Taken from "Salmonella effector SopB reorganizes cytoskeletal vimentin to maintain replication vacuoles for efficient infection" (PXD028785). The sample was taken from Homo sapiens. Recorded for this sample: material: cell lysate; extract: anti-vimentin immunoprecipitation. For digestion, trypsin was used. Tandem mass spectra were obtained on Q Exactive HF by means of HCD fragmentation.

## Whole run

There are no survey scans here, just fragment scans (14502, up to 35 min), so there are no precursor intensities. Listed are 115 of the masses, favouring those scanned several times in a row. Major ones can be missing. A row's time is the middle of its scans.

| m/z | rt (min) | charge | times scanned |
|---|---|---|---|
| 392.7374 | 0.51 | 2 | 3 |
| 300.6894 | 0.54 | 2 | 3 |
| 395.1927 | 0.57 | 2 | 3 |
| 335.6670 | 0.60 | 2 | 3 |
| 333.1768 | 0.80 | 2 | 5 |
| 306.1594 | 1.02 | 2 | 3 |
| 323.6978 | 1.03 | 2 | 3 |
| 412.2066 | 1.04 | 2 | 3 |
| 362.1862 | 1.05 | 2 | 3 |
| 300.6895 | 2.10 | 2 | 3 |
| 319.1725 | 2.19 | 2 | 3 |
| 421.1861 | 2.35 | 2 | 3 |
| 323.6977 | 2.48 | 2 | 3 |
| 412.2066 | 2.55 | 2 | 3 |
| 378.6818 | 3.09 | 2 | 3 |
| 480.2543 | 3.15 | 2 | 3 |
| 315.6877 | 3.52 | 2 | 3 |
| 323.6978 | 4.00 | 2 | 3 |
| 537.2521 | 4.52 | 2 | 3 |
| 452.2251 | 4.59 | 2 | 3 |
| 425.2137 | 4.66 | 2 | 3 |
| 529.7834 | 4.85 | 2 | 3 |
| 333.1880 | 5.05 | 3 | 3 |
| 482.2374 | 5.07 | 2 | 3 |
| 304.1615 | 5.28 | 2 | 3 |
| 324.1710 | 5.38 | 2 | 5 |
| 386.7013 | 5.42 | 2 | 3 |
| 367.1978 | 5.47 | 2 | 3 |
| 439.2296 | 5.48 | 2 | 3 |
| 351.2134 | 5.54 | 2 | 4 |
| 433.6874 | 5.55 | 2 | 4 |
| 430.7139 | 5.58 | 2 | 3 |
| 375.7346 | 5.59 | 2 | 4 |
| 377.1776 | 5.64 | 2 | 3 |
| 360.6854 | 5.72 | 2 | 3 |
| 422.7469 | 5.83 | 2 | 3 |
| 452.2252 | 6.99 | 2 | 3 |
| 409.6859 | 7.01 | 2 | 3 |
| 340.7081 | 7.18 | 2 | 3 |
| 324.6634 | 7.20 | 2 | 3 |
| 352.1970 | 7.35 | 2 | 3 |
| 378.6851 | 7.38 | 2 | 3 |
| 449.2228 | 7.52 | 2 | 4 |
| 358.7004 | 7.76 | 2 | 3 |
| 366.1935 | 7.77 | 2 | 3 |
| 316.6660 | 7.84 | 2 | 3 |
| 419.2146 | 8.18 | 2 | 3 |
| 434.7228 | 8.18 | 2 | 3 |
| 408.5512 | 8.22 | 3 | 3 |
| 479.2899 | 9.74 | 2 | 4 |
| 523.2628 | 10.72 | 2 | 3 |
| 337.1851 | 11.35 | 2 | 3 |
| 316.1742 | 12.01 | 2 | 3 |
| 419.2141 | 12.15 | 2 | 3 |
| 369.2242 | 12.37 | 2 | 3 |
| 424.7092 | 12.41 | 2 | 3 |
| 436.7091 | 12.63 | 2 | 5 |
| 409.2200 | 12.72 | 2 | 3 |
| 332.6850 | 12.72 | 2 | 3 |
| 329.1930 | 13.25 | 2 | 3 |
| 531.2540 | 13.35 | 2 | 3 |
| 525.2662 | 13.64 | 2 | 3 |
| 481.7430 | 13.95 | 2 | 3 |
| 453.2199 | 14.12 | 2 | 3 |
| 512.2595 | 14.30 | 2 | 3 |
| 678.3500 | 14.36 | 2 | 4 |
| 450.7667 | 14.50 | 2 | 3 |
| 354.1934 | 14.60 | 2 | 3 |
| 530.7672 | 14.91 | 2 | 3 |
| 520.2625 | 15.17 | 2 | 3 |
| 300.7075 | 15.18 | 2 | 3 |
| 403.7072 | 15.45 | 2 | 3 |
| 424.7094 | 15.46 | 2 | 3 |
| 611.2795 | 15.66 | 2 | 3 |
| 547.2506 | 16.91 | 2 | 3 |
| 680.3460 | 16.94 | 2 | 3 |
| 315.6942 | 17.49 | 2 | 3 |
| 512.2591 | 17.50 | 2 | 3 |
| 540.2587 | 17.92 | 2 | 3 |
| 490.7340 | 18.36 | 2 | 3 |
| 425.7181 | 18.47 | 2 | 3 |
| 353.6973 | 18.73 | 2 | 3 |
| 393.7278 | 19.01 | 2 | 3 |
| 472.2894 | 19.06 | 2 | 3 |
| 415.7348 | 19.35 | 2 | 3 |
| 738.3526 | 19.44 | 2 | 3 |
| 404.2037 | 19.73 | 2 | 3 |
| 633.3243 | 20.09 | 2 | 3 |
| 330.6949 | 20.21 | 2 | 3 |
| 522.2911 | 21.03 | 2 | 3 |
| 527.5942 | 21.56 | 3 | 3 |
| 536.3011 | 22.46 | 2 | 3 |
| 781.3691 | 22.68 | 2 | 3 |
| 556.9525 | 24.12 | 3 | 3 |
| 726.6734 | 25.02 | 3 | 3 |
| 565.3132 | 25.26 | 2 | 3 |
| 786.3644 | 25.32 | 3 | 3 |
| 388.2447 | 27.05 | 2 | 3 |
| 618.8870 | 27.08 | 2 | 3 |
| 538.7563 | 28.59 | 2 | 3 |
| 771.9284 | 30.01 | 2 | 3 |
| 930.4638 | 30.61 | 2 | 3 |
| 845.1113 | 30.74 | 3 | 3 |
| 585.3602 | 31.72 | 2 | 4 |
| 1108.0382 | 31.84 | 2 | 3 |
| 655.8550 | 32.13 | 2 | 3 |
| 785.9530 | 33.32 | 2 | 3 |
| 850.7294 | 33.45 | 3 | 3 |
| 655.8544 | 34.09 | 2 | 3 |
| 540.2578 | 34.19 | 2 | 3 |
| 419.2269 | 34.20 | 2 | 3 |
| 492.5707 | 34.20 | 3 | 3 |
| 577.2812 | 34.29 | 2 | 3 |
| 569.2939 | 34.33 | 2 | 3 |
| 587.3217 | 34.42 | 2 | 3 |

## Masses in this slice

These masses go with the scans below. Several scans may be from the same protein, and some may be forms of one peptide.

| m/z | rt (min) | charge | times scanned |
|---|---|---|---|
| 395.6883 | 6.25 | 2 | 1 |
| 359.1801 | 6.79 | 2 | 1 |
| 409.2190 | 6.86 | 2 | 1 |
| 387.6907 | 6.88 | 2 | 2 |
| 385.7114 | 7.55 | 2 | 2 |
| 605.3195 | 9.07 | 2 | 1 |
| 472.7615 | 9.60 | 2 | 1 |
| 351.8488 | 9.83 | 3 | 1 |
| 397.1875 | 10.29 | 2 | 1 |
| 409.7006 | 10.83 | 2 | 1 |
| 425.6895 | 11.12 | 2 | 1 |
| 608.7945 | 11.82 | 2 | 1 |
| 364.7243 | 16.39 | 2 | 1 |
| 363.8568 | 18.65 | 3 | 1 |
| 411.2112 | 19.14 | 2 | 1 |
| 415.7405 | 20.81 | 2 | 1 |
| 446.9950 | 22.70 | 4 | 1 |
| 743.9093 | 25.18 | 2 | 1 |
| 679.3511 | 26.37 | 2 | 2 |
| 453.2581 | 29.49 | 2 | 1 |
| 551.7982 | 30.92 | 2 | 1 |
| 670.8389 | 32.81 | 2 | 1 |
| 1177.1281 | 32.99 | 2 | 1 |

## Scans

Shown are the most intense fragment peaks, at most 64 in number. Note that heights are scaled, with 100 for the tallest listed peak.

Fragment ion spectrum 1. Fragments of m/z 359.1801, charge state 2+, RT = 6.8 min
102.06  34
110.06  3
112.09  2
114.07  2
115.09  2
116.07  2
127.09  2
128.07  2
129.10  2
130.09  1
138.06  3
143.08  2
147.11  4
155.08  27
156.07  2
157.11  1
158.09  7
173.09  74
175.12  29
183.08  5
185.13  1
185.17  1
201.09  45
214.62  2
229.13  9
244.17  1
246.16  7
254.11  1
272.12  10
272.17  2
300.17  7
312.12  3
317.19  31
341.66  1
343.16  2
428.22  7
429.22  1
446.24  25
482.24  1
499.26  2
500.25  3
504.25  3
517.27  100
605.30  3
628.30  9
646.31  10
Rank 1: AEAEAAR
Match confidence: firm, 99%
From: Plectin (PLEC, Q15149)
Interpreted peaks: 175.12 -> y_1, 246.16 -> y_2, 317.19 -> y_3, 446.24 -> y_4, 517.27 -> y_5, 646.31 -> y_6, 201.09 -> b_2, 272.12 -> b_3, 157.11 -> y_1-H2O, 158.09 -> y_1-NH3, 229.13 -> y_2-NH3, 300.17 -> y_3-NH3, 428.22 -> y_4-H2O, 214.62 -> y_4-H2O(2+), 499.26 -> y_5-H2O, 500.25 -> y_5-NH3, 628.30 -> y_6-H2O, 183.08 -> b_2-H2O, 254.11 -> b_3-H2O, 173.09 -> a_2, 115.09 -> internal AA-CO, 143.08 -> internal AA, 343.16 -> internal AEAA, 102.06 -> immonium E, 112.09 -> immonium R-NH3

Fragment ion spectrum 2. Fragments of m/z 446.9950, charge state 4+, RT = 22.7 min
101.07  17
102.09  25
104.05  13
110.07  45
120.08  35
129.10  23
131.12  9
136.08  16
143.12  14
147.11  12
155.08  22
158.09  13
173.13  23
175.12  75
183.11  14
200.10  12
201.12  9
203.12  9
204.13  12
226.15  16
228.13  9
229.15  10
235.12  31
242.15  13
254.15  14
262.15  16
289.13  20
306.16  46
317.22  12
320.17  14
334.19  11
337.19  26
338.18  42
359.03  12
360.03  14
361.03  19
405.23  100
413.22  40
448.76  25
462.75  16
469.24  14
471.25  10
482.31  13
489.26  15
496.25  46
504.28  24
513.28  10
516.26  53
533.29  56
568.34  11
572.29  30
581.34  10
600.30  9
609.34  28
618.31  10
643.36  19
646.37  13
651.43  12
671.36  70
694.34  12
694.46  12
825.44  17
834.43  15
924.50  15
Rank 1: SLHPHVPGVTNLQVMR
Match confidence: firm, 99%
From: Plectin (PLEC, Q15149)
Interpreted peaks: 175.12 -> y_1, 306.16 -> y_2, 405.23 -> y_3, 203.12 -> y_3(2+), 533.29 -> y_4, 646.37 -> y_5, 201.12 -> b_2, 338.18 -> b_3, 572.29 -> b_5, 671.36 -> b_6, 825.44 -> b_8, 413.22 -> b_8(2+), 924.50 -> b_9, 462.75 -> b_9(2+), 513.28 -> b_10(2+), 158.09 -> y_1-NH3, 289.13 -> y_2-NH3, 516.26 -> y_4-NH3, 183.11 -> b_2-H2O, 320.17 -> b_3-H2O, 504.28 -> b_10-H2O(2+), 173.13 -> a_2, 643.36 -> a_6, 155.08 -> internal PG, 228.13 -> internal NL, 235.12 -> internal HP, 242.15 -> internal LQ, 254.15 -> internal VPG, 334.19 -> internal PHV, 469.24 -> internal PGVTN, 471.25 -> internal HPHV, 101.07 -> immonium Q, 104.05 -> immonium M, 110.07 -> immonium H

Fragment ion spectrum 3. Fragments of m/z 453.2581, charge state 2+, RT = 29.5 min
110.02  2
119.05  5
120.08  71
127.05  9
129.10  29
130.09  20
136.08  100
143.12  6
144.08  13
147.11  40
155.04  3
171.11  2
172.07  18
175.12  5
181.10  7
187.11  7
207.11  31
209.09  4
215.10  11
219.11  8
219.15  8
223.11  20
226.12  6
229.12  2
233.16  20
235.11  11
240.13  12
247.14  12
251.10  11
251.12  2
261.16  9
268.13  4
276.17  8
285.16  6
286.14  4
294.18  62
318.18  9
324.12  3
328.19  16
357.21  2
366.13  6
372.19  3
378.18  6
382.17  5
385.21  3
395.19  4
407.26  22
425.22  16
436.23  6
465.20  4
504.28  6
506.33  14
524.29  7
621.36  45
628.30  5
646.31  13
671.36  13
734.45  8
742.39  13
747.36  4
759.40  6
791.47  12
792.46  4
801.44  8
Rank 1: NGLDVLFK
Match confidence: firm, 99%
From: Mitochondrial 2-oxoglutarate/malate carrier protein (SLC25A11, Q02978)
Interpreted peaks: 147.11 -> y_1, 294.18 -> y_2, 407.26 -> y_3, 506.33 -> y_4, 621.36 -> y_5, 734.45 -> y_6, 791.47 -> y_7, 172.07 -> b_2, 285.16 -> b_3, 129.10 -> y_1-H2O, 130.09 -> y_1-NH3, 276.17 -> y_2-H2O, 155.04 -> b_2-NH3, 268.13 -> b_3-NH3, 382.17 -> b_4-H2O, 144.08 -> a_2, 143.12 -> internal GL-CO, 171.11 -> internal GL, 187.11 -> internal DV-CO, 215.10 -> internal DV, 229.12 -> internal LD, 233.16 -> internal LF-CO, 261.16 -> internal LF, 286.14 -> internal GLD, 328.19 -> internal LDV, 385.21 -> internal GLDV, 120.08 -> immonium F

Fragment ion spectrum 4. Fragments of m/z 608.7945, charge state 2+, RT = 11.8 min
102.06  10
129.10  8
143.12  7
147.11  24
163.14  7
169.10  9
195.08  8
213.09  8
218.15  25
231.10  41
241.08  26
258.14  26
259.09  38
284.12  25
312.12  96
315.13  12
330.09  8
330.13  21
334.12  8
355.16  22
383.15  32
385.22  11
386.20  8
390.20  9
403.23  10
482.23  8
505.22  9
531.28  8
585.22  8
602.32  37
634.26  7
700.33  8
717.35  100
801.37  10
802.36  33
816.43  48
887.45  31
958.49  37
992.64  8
Rank 1: EEAAVDAQQQK
Match confidence: firm, 99%
From: Plectin (PLEC, Q15149)
Interpreted peaks: 147.11 -> y_1, 403.23 -> y_3, 531.28 -> y_4, 602.32 -> y_5, 717.35 -> y_6, 816.43 -> y_7, 887.45 -> y_8, 958.49 -> y_9, 259.09 -> b_2, 330.13 -> b_3, 129.10 -> y_1-H2O, 258.14 -> y_2-NH3, 385.22 -> y_3-H2O, 386.20 -> y_3-NH3, 700.33 -> y_6-NH3, 241.08 -> b_2-H2O, 312.12 -> b_3-H2O, 383.15 -> b_4-H2O, 482.23 -> b_5-H2O, 102.06 -> a_1, 231.10 -> a_2, 315.13 -> internal DAQ

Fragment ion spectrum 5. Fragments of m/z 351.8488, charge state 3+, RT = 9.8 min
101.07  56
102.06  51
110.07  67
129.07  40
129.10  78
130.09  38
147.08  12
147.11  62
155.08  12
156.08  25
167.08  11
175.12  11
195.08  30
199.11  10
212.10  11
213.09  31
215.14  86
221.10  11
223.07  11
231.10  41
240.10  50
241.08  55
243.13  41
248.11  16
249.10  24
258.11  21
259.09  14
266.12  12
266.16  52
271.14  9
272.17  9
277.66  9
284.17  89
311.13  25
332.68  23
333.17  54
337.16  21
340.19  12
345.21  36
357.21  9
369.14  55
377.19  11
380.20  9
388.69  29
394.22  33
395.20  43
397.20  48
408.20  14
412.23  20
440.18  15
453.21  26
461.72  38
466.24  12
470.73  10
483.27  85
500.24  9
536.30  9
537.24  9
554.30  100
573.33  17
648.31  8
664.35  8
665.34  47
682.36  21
Rank 1: LEEQAAQHK
Match confidence: firm, 99%
From: Plectin (PLEC, Q15149)
Interpreted peaks: 147.11 -> y_1, 284.17 -> y_2, 412.23 -> y_3, 483.27 -> y_4, 554.30 -> y_5, 277.66 -> y_5(2+), 682.36 -> y_6, 271.14 -> y_7(3+), 470.73 -> y_8(2+), 243.13 -> b_2, 500.24 -> b_4, 129.10 -> y_1-H2O, 130.09 -> y_1-NH3, 266.16 -> y_2-H2O, 394.22 -> y_3-H2O, 395.20 -> y_3-NH3, 466.24 -> y_4-NH3, 665.34 -> y_6-NH3, 333.17 -> y_6-NH3(2+), 397.20 -> y_7-H2O(2+), 461.72 -> y_8-H2O(2+), 215.14 -> a_2, 231.10 -> internal EE-CO, 240.10 -> internal EQ-H2O, 241.08 -> internal EE-H2O, 258.11 -> internal EQ, 259.09 -> internal EE, 266.12 -> internal QH, 337.16 -> internal AQH, 408.20 -> internal AAQH, 101.07 -> immonium Q, 102.06 -> immonium E, 110.07 -> immonium H

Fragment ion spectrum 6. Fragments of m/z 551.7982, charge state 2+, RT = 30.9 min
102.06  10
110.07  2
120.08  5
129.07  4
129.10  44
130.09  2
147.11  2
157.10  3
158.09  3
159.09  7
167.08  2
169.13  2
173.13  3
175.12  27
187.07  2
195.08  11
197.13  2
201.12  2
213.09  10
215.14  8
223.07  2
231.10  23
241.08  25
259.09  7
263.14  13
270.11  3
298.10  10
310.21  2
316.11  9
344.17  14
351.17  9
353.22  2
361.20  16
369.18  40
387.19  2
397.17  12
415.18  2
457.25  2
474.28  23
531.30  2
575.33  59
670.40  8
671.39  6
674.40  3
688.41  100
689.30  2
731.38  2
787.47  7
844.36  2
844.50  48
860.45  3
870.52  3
Rank 1: EEGVLTLWR
Match confidence: firm, 99%
From: Mitochondrial 2-oxoglutarate/malate carrier protein (SLC25A11, Q02978)
Interpreted peaks: 175.12 -> y_1, 361.20 -> y_2, 474.28 -> y_3, 575.33 -> y_4, 688.41 -> y_5, 787.47 -> y_6, 844.50 -> y_7, 259.09 -> b_2, 316.11 -> b_3, 415.18 -> b_4, 158.09 -> y_1-NH3, 344.17 -> y_2-NH3, 457.25 -> y_3-NH3, 670.40 -> y_5-H2O, 671.39 -> y_5-NH3, 241.08 -> b_2-H2O, 298.10 -> b_3-H2O, 397.17 -> b_4-H2O, 102.06 -> a_1, 231.10 -> a_2, 129.10 -> internal GV-CO, 157.10 -> internal GV, 187.07 -> internal EG, 197.13 -> internal LT-H2O, 215.14 -> internal LT, 159.09 -> immonium W

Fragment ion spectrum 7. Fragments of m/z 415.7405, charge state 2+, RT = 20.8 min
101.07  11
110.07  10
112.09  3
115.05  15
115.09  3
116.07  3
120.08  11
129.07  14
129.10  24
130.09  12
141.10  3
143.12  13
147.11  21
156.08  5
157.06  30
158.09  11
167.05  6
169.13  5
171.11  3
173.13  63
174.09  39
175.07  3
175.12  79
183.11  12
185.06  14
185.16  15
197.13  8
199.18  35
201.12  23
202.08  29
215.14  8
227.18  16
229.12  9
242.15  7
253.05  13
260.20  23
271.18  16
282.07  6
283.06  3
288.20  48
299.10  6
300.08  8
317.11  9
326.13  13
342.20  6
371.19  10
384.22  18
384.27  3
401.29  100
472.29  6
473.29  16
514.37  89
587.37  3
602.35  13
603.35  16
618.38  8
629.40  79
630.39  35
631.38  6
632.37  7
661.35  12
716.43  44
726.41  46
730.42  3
Rank 1: NSDILIR
Match confidence: firm, 99%
From: Inositol 1,4,5-trisphosphate-gated calcium channel ITPR3 (ITPR3, Q14573)
Interpreted peaks: 175.12 -> y_1, 288.20 -> y_2, 401.29 -> y_3, 514.37 -> y_4, 629.40 -> y_5, 716.43 -> y_6, 202.08 -> b_2, 317.11 -> b_3, 158.09 -> y_1-NH3, 271.18 -> y_2-NH3, 185.06 -> b_2-NH3, 299.10 -> b_3-H2O, 300.08 -> b_3-NH3, 174.09 -> a_2, 199.18 -> internal IL-CO, 201.12 -> internal DI-CO, 227.18 -> internal IL, 229.12 -> internal DI, 342.20 -> internal DIL, 112.09 -> immonium R-NH3

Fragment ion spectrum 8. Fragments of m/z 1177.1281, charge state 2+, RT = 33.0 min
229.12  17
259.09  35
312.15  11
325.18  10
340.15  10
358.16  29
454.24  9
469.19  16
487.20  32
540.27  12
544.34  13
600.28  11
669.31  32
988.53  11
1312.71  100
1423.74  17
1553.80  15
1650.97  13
Rank 1: EVEEISLLQPQVEESVLNLGK
Match confidence: good, 90%
From: Nucleolar protein 56 (NOP56, O00567)
Interpreted peaks: 544.34 -> y_5, 988.53 -> y_9, 1312.71 -> y_12, 229.12 -> b_2, 358.16 -> b_3, 487.20 -> b_4, 600.28 -> b_5, 1423.74 -> y_13-NH3, 340.15 -> b_3-H2O, 469.19 -> b_4-H2O, 669.31 -> b_6-H2O, 259.09 -> internal EE, 325.18 -> internal PQV

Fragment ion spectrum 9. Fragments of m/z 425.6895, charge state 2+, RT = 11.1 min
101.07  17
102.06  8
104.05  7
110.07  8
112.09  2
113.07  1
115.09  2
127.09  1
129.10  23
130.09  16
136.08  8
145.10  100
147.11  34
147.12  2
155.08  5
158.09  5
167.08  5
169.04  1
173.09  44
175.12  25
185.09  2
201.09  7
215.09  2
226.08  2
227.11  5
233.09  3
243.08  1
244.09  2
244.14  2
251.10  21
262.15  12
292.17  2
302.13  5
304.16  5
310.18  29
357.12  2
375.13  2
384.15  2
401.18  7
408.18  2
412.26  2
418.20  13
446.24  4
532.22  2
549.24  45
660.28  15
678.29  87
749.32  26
Rank 1: TAEMNER
Match confidence: firm, 99%
From: SWI/SNF-related matrix-associated actin-dependent regulator of chromatin subfamily A member 1 (SMARCA1, P28370)
Interpreted peaks: 175.12 -> y_1, 304.16 -> y_2, 418.20 -> y_3, 549.24 -> y_4, 678.29 -> y_5, 749.32 -> y_6, 173.09 -> b_2, 302.13 -> b_3, 158.09 -> y_1-NH3, 401.18 -> y_3-NH3, 532.22 -> y_4-NH3, 660.28 -> y_5-H2O, 155.08 -> b_2-H2O, 145.10 -> a_2, 201.09 -> internal AE, 226.08 -> internal NE-H2O, 244.09 -> internal NE, 357.12 -> internal EMN-H2O, 375.13 -> internal EMN, 102.06 -> immonium E, 104.05 -> immonium M, 112.09 -> immonium R-NH3

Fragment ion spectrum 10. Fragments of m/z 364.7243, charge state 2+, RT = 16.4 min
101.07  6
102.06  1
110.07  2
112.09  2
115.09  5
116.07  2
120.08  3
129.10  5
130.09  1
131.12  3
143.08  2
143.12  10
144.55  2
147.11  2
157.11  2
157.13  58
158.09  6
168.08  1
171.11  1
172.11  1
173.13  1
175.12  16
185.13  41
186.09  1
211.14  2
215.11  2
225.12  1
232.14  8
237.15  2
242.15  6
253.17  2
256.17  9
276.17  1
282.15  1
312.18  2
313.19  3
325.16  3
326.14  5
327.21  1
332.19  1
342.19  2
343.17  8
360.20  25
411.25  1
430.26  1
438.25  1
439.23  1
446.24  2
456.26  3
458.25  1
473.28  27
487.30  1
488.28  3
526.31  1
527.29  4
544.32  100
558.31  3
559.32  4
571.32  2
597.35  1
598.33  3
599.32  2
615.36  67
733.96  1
Rank 1: LAALQGR
Match confidence: firm, 99%
From: Cytoskeleton-associated protein 4 (CKAP4, Q07065) (or a close relative)
Interpreted peaks: 175.12 -> y_1, 232.14 -> y_2, 360.20 -> y_3, 473.28 -> y_4, 237.15 -> y_4(2+), 544.32 -> y_5, 615.36 -> y_6, 185.13 -> b_2, 256.17 -> b_3, 157.11 -> y_1-H2O, 158.09 -> y_1-NH3, 215.11 -> y_2-NH3, 342.19 -> y_3-H2O, 343.17 -> y_3-NH3, 456.26 -> y_4-NH3, 527.29 -> y_5-NH3, 598.33 -> y_6-NH3, 157.13 -> a_2, 115.09 -> internal AA-CO, 143.08 -> internal AA, 186.09 -> internal QG, 242.15 -> internal LQ, 313.19 -> internal ALQ, 101.07 -> immonium Q, 112.09 -> immonium R-NH3

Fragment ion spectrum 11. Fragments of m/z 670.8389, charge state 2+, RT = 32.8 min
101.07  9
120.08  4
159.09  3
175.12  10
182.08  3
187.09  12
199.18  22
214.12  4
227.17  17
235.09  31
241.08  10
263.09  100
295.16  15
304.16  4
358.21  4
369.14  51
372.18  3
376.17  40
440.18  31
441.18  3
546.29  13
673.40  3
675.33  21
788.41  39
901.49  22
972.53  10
Rank 1: (pyro)-QEQALLEEIER
Match confidence: firm, 99%
From: Plectin (PLEC, Q15149)
Interpreted peaks: 175.12 -> y_1, 304.16 -> y_2, 546.29 -> y_4, 675.33 -> y_5, 788.41 -> y_6, 901.49 -> y_7, 972.53 -> y_8, 241.08 -> b_2, 369.14 -> b_3, 440.18 -> b_4, 199.18 -> internal LL-CO, 227.17 -> internal LL, 372.18 -> internal LEE, 101.07 -> immonium Q

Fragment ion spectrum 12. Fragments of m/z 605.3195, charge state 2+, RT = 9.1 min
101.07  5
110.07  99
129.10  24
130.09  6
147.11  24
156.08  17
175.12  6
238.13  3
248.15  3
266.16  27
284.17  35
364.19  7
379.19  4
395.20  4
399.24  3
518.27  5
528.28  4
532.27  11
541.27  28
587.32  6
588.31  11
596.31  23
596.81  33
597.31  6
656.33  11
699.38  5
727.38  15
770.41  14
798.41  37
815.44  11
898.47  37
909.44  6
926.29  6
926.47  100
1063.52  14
Relative to scan 5, this peptide measures about 156.10 Da heavier. Shared peaks include that scan's y_1 and y_2. Moved by the same mass: that scan's b_2 to 399.24 (b_3 here), b_4 to 656.33 (b_5 here).
Rank 1: RLEEQAAQHK
Match confidence: firm, 99%
From: Plectin (PLEC, Q15149)
Interpreted peaks: 147.11 -> y_1, 284.17 -> y_2, 399.24 -> b_3, 528.28 -> b_4, 656.33 -> b_5, 727.38 -> b_6, 364.19 -> b_6(2+), 798.41 -> b_7, 926.47 -> b_8, 1063.52 -> b_9, 532.27 -> b_9(2+), 129.10 -> y_1-H2O, 130.09 -> y_1-NH3, 266.16 -> y_2-H2O, 395.20 -> y_3-NH3, 518.27 -> y_9-H2O(2+), 909.44 -> b_8-NH3, 699.38 -> a_6, 770.41 -> a_7, 898.47 -> a_8, 596.31 -> precursor-H2O(2+), 596.81 -> precursor-NH3(2+), 101.07 -> immonium Q, 110.07 -> immonium H

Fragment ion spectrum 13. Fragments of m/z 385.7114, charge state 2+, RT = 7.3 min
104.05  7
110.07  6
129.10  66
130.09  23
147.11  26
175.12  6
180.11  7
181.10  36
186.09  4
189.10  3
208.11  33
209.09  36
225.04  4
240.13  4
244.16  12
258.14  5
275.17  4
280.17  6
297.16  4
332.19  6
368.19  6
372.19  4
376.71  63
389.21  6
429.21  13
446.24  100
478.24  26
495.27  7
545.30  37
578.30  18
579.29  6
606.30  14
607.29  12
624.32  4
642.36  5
Rank 1: QPVGGGQK
Match confidence: firm, 99%
From: Nucleolar and coiled-body phosphoprotein 1 (NOLC1, Q14978)
Interpreted peaks: 147.11 -> y_1, 275.17 -> y_2, 332.19 -> y_3, 389.21 -> y_4, 446.24 -> y_5, 545.30 -> y_6, 642.36 -> y_7, 624.32 -> b_7, 129.10 -> y_1-H2O, 130.09 -> y_1-NH3, 258.14 -> y_2-NH3, 372.19 -> y_4-NH3, 429.21 -> y_5-NH3, 208.11 -> b_2-H2O, 209.09 -> b_2-NH3, 478.24 -> b_6-H2O, 606.30 -> b_7-H2O, 607.29 -> b_7-NH3, 376.71 -> precursor-H2O(2+), 186.09 -> internal GQ, 368.19 -> internal PVGGG

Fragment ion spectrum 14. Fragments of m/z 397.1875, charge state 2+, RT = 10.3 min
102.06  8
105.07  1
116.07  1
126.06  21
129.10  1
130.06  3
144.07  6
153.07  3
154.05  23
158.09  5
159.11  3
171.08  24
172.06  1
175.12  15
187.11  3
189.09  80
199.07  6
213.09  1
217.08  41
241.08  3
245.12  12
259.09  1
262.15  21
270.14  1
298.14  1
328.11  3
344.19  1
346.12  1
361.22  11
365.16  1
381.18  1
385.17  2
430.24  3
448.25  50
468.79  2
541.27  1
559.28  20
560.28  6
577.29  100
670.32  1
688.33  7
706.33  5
Rank 1: SEESVSR
Match confidence: firm, 99%
From: Cytoskeleton-associated protein 4 (CKAP4, Q07065)
Interpreted peaks: 175.12 -> y_1, 262.15 -> y_2, 361.22 -> y_3, 448.25 -> y_4, 577.29 -> y_5, 706.33 -> y_6, 217.08 -> b_2, 346.12 -> b_3, 158.09 -> y_1-NH3, 245.12 -> y_2-NH3, 344.19 -> y_3-NH3, 430.24 -> y_4-H2O, 559.28 -> y_5-H2O, 688.33 -> y_6-H2O, 199.07 -> b_2-H2O, 328.11 -> b_3-H2O, 189.09 -> a_2, 159.11 -> internal SV-CO, 187.11 -> internal SV, 241.08 -> internal EE-H2O, 259.09 -> internal EE, 102.06 -> immonium E

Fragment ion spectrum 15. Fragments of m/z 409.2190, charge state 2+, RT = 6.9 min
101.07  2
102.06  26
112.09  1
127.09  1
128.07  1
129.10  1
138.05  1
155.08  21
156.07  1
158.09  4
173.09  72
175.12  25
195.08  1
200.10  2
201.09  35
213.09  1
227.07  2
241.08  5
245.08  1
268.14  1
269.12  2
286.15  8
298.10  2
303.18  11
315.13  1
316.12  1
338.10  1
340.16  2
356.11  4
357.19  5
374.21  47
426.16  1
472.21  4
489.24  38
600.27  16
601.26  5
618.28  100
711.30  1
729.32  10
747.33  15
Rank 1: TARDAQR
Match confidence: firm, 99%
From: RNA-binding protein 6 (RBM6, P78332)
Interpreted peaks: 175.12 -> y_1, 303.18 -> y_2, 374.21 -> y_3, 489.24 -> y_4, 173.09 -> b_2, 158.09 -> y_1-NH3, 286.15 -> y_2-NH3, 357.19 -> y_3-NH3, 472.21 -> y_4-NH3, 155.08 -> b_2-H2O, 200.10 -> internal AQ, 315.13 -> internal DAQ, 101.07 -> immonium Q, 112.09 -> immonium R-NH3

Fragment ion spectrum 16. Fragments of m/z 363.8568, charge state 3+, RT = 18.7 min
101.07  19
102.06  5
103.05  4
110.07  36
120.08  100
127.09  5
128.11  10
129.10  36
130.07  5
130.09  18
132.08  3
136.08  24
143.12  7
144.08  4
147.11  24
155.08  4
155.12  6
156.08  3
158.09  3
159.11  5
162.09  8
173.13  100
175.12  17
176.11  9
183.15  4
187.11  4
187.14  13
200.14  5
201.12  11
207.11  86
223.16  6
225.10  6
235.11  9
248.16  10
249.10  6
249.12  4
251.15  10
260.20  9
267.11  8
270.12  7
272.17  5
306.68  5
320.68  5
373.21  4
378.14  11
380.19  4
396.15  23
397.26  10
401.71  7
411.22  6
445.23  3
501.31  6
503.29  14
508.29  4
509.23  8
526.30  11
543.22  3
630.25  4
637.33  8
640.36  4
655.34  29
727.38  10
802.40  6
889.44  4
Rank 1: TVSFEEHIK
Match confidence: firm, 99%
From: Inositol 1,4,5-trisphosphate-gated calcium channel ITPR3 (ITPR3, Q14573) (or a close relative)
Interpreted peaks: 147.11 -> y_1, 260.20 -> y_2, 397.26 -> y_3, 526.30 -> y_4, 655.34 -> y_5, 802.40 -> y_6, 401.71 -> y_6(2+), 889.44 -> y_7, 445.23 -> y_7(2+), 201.12 -> b_2, 129.10 -> y_1-H2O, 130.09 -> y_1-NH3, 508.29 -> y_4-H2O, 637.33 -> y_5-H2O, 173.13 -> a_2, 159.11 -> internal VS-CO, 187.11 -> internal VS, 207.11 -> internal SF-CO, 223.16 -> internal HI-CO, 235.11 -> internal SF, 249.10 -> internal EH-H2O, 251.15 -> internal HI, 267.11 -> internal EH, 378.14 -> internal EEH-H2O, 380.19 -> internal EHI, 396.15 -> internal EEH, 509.23 -> internal EEHI, 543.22 -> internal FEEH, 102.06 -> immonium E, 110.07 -> immonium H, 120.08 -> immonium F

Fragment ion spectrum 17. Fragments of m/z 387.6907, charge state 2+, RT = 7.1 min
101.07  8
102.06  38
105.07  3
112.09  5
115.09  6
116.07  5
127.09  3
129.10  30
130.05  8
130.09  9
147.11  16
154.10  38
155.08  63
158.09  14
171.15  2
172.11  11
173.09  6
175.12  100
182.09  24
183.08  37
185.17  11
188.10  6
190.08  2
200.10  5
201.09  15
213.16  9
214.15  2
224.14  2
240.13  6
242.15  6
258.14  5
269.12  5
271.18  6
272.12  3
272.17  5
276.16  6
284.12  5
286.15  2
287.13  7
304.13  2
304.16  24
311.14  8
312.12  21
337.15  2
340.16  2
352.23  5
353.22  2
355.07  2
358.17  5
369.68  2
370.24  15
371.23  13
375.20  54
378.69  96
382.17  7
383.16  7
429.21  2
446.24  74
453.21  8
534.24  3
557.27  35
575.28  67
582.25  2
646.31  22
Rank 1: QAEAAER
Match confidence: firm, 99%
From: Plectin (PLEC, Q15149)
Interpreted peaks: 175.12 -> y_1, 304.16 -> y_2, 375.20 -> y_3, 446.24 -> y_4, 575.28 -> y_5, 646.31 -> y_6, 200.10 -> b_2, 158.09 -> y_1-NH3, 286.15 -> y_2-H2O, 287.13 -> y_2-NH3, 358.17 -> y_3-NH3, 429.21 -> y_4-NH3, 557.27 -> y_5-H2O, 182.09 -> b_2-H2O, 183.08 -> b_2-NH3, 311.14 -> b_3-H2O, 312.12 -> b_3-NH3, 382.17 -> b_4-H2O, 383.16 -> b_4-NH3, 453.21 -> b_5-H2O, 582.25 -> b_6-H2O, 101.07 -> a_1, 172.11 -> a_2, 378.69 -> precursor-H2O(2+), 173.09 -> internal AE-CO, 201.09 -> internal AE, 272.12 -> internal AEA, 102.06 -> immonium E, 112.09 -> immonium R-NH3

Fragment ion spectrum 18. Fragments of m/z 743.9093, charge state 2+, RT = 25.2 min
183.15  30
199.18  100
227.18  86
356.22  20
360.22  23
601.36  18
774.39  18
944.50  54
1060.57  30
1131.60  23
Rank 1: LLEAGSSLDIQNVK
Match confidence: good, 90%
From: Palmitoyltransferase ZDHHC13 (ZDHHC13, Q8IUH4)
Interpreted peaks: 360.22 -> y_3, 601.36 -> y_5, 1060.57 -> y_10, 1131.60 -> y_11, 227.18 -> b_2, 356.22 -> b_3, 199.18 -> a_2

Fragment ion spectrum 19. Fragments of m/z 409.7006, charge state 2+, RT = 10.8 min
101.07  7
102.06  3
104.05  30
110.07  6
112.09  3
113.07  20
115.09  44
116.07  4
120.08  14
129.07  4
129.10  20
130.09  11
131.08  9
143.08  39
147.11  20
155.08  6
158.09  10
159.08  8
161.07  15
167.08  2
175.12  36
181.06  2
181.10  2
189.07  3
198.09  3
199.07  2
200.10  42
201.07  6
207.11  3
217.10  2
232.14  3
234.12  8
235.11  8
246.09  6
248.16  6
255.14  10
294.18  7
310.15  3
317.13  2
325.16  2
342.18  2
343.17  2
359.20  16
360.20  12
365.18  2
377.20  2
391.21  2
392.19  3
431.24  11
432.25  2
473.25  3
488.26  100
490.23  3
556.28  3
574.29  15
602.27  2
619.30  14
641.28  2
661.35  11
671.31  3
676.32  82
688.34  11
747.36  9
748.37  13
Rank 1: AAGMGAQGR
Match confidence: firm, 99%
From: Inositol 1,4,5-trisphosphate-gated calcium channel ITPR3 (ITPR3, Q14573)
Interpreted peaks: 175.12 -> y_1, 232.14 -> y_2, 360.20 -> y_3, 431.24 -> y_4, 488.26 -> y_5, 619.30 -> y_6, 310.15 -> y_6(2+), 676.32 -> y_7, 747.36 -> y_8, 143.08 -> b_2, 200.10 -> b_3, 158.09 -> y_1-NH3, 343.17 -> y_3-NH3, 602.27 -> y_6-NH3, 115.09 -> a_2, 129.07 -> internal AG, 161.07 -> internal GM-CO, 189.07 -> internal GM, 246.09 -> internal GMG, 317.13 -> internal AGMG, 101.07 -> immonium Q, 104.05 -> immonium M, 112.09 -> immonium R-NH3

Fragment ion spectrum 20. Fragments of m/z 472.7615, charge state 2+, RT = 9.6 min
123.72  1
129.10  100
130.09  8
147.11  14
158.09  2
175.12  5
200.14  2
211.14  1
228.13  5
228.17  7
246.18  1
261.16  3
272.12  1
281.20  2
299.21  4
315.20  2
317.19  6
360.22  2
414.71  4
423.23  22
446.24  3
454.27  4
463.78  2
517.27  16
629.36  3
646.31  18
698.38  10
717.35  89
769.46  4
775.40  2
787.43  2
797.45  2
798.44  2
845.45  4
Against scan 1, the neutral mass is about 227.16 Da heavier. Recurring here: scan 1's y_1, y_3, y_4, y_5 and y_6.
Rank 1: VKAEAEAAR
Match confidence: firm, 99%
From: Plectin (PLEC, Q15149)
Interpreted peaks: 175.12 -> y_1, 317.19 -> y_3, 446.24 -> y_4, 517.27 -> y_5, 646.31 -> y_6, 717.35 -> y_7, 845.45 -> y_8, 423.23 -> y_8(2+), 228.17 -> b_2, 299.21 -> b_3, 158.09 -> y_1-NH3, 414.71 -> y_8-NH3(2+), 211.14 -> b_2-NH3, 281.20 -> b_3-H2O, 200.14 -> internal KA, 272.12 -> internal AEA

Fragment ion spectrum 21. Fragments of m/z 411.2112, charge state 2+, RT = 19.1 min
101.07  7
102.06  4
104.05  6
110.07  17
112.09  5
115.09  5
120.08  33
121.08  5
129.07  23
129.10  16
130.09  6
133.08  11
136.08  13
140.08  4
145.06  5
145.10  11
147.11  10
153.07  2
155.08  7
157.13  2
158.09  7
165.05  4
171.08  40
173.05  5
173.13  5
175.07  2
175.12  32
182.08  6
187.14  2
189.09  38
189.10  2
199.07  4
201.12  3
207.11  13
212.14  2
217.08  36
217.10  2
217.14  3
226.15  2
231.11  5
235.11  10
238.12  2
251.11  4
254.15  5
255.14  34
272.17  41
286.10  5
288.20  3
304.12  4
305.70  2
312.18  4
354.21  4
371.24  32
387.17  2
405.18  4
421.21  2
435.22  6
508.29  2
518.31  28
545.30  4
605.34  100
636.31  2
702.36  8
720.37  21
Rank 1: TDSFVPR
Match confidence: firm, 99%
From: Inositol 1,4,5-trisphosphate-gated calcium channel ITPR3 (ITPR3, Q14573)
Interpreted peaks: 175.12 -> y_1, 272.17 -> y_2, 371.24 -> y_3, 518.31 -> y_4, 605.34 -> y_5, 720.37 -> y_6, 217.08 -> b_2, 304.12 -> b_3, 158.09 -> y_1-NH3, 255.14 -> y_2-NH3, 354.21 -> y_3-NH3, 702.36 -> y_6-H2O, 199.07 -> b_2-H2O, 286.10 -> b_3-H2O, 189.09 -> a_2, 207.11 -> internal SF-CO, 235.11 -> internal SF, 112.09 -> immonium R-NH3, 120.08 -> immonium F

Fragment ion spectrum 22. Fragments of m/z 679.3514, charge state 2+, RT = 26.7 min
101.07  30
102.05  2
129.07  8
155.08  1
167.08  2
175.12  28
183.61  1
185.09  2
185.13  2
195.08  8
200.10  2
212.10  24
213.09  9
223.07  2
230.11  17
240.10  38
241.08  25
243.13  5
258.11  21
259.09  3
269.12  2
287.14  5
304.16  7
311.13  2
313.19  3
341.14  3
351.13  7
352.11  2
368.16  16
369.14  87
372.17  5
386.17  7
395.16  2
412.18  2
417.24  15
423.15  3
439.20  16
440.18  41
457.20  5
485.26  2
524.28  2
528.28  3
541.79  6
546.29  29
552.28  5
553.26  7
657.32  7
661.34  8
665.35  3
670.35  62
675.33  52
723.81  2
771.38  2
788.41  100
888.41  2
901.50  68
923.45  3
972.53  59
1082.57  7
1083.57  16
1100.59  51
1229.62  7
Relative to scan 11, this peptide measures about 17.03 Da heavier. Recurring here: that scan's y_1, y_2, y_4, y_5, y_6, y_7 and y_8. Moved by the same mass: scan 11's b_2 to 258.11, b_3 to 386.17, b_4 to 457.20.
Rank 1: QEQALLEEIER
Match confidence: firm, 99%
From: Plectin (PLEC, Q15149)
Interpreted peaks: 175.12 -> y_1, 304.16 -> y_2, 417.24 -> y_3, 546.29 -> y_4, 675.33 -> y_5, 788.41 -> y_6, 901.50 -> y_7, 972.53 -> y_8, 1100.59 -> y_9, 258.11 -> b_2, 386.17 -> b_3, 457.20 -> b_4, 287.14 -> y_2-NH3, 528.28 -> y_4-H2O, 657.32 -> y_5-H2O, 771.38 -> y_6-NH3, 1083.57 -> y_9-NH3, 541.79 -> y_9-H2O(2+), 240.10 -> b_2-H2O, 241.08 -> b_2-NH3, 368.16 -> b_3-H2O, 369.14 -> b_3-NH3, 439.20 -> b_4-H2O, 440.18 -> b_4-NH3, 552.28 -> b_5-H2O, 553.26 -> b_5-NH3, 923.45 -> b_8-H2O, 101.07 -> a_1, 230.11 -> a_2, 670.35 -> precursor-H2O(2+), 185.13 -> internal AL, 200.10 -> internal QA, 243.13 -> internal LE, 259.09 -> internal EE, 313.19 -> internal QAL, 372.17 -> internal LEE, 485.26 -> internal LLEE, 102.05 -> immonium E

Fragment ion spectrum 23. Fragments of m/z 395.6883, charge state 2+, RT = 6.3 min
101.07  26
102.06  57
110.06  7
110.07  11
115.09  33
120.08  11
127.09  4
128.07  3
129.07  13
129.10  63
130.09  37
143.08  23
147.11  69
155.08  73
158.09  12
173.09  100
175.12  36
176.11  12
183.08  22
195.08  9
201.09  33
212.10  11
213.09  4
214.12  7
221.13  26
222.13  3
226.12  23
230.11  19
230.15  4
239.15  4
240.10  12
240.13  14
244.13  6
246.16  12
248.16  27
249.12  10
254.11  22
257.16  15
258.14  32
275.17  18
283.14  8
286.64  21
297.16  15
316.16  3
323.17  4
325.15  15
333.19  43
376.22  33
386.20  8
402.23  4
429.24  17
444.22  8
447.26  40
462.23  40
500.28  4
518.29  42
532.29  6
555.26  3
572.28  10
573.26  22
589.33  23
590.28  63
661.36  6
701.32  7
Rank 1: AEQESAR
Match confidence: firm, 99%
From: Plectin (PLEC, Q15149) (or a close relative)
Interpreted peaks: 175.12 -> y_1, 246.16 -> y_2, 333.19 -> y_3, 462.23 -> y_4, 590.28 -> y_5, 201.09 -> b_2, 158.09 -> y_1-NH3, 316.16 -> y_3-NH3, 444.22 -> y_4-H2O, 572.28 -> y_5-H2O, 573.26 -> y_5-NH3, 286.64 -> y_5-H2O(2+), 701.32 -> y_6-H2O, 183.08 -> b_2-H2O, 173.09 -> a_2, 101.07 -> immonium Q, 102.06 -> immonium E

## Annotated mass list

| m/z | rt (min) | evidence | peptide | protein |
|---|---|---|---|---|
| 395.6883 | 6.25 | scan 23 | AEQESAR | PLEC (or a close relative) |
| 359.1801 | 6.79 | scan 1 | AEAEAAR | PLEC |
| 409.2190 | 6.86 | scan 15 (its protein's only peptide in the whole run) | TARDAQR | RBM6 (rests on one peptide) |
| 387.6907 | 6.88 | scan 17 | QAEAAER | PLEC |
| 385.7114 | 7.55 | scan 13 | QPVGGGQK | NOLC1 |
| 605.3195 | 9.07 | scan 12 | RLEEQAAQHK | PLEC |
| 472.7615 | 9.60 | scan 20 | VKAEAEAAR | PLEC |
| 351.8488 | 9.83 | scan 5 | LEEQAAQHK | PLEC |
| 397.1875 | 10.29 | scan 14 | SEESVSR | CKAP4 |
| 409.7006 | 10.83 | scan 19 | AAGMGAQGR | ITPR3 |
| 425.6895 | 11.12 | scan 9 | TAEMNER | SMARCA1 |
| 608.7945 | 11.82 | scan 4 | EEAAVDAQQQK | PLEC |
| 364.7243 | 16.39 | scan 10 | LAALQGR | CKAP4 (or a close relative) |
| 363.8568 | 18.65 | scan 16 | TVSFEEHIK | ITPR3 (or a close relative) |
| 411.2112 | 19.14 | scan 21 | TDSFVPR | ITPR3 |
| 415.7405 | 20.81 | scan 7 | NSDILIR | ITPR3 |
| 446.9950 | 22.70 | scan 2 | SLHPHVPGVTNLQVMR | PLEC |
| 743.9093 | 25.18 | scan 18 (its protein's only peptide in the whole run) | LLEAGSSLDIQNVK | ZDHHC13 (rests on one peptide) |
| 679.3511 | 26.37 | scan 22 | QEQALLEEIER | PLEC |
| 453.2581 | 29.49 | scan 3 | NGLDVLFK | SLC25A11 |
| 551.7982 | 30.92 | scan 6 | EEGVLTLWR | SLC25A11 |
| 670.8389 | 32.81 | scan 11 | (pyro)-QEQALLEEIER | PLEC |
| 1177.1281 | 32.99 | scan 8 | EVEEISLLQPQVEESVLNLGK | NOP56 |

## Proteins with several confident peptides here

- Scans 1, 2, 4, 5, 11, 12, 17, 20, 22 and 23: 9 peptides of Plectin (PLEC, Q15149). These scans cover residues 35-50, 1387-1397, 1542-1552, 1576-1582, 1658-1666, 2016-2025 and 2165-2171 of its 4684 residues. 1 of the peptides could also come from a close relative.
- Scans 3 and 6: 2 peptides of Mitochondrial 2-oxoglutarate/malate carrier protein (SLC25A11, Q02978). These scans cover residues 174-182 and 261-268 of its 314 residues.
- Scans 7, 16, 19 and 21: 4 peptides of Inositol 1,4,5-trisphosphate-gated calcium channel ITPR3 (ITPR3, Q14573). These scans cover residues 332-340, 377-383, 661-667 and 2552-2560 of its 2671 residues. 1 of the peptides could also come from a close relative.
- Scans 10 and 14: 2 peptides of Cytoskeleton-associated protein 4 (CKAP4, Q07065). These scans cover residues 359-365 and 448-454 of its 602 residues. 1 of the peptides could also come from a close relative.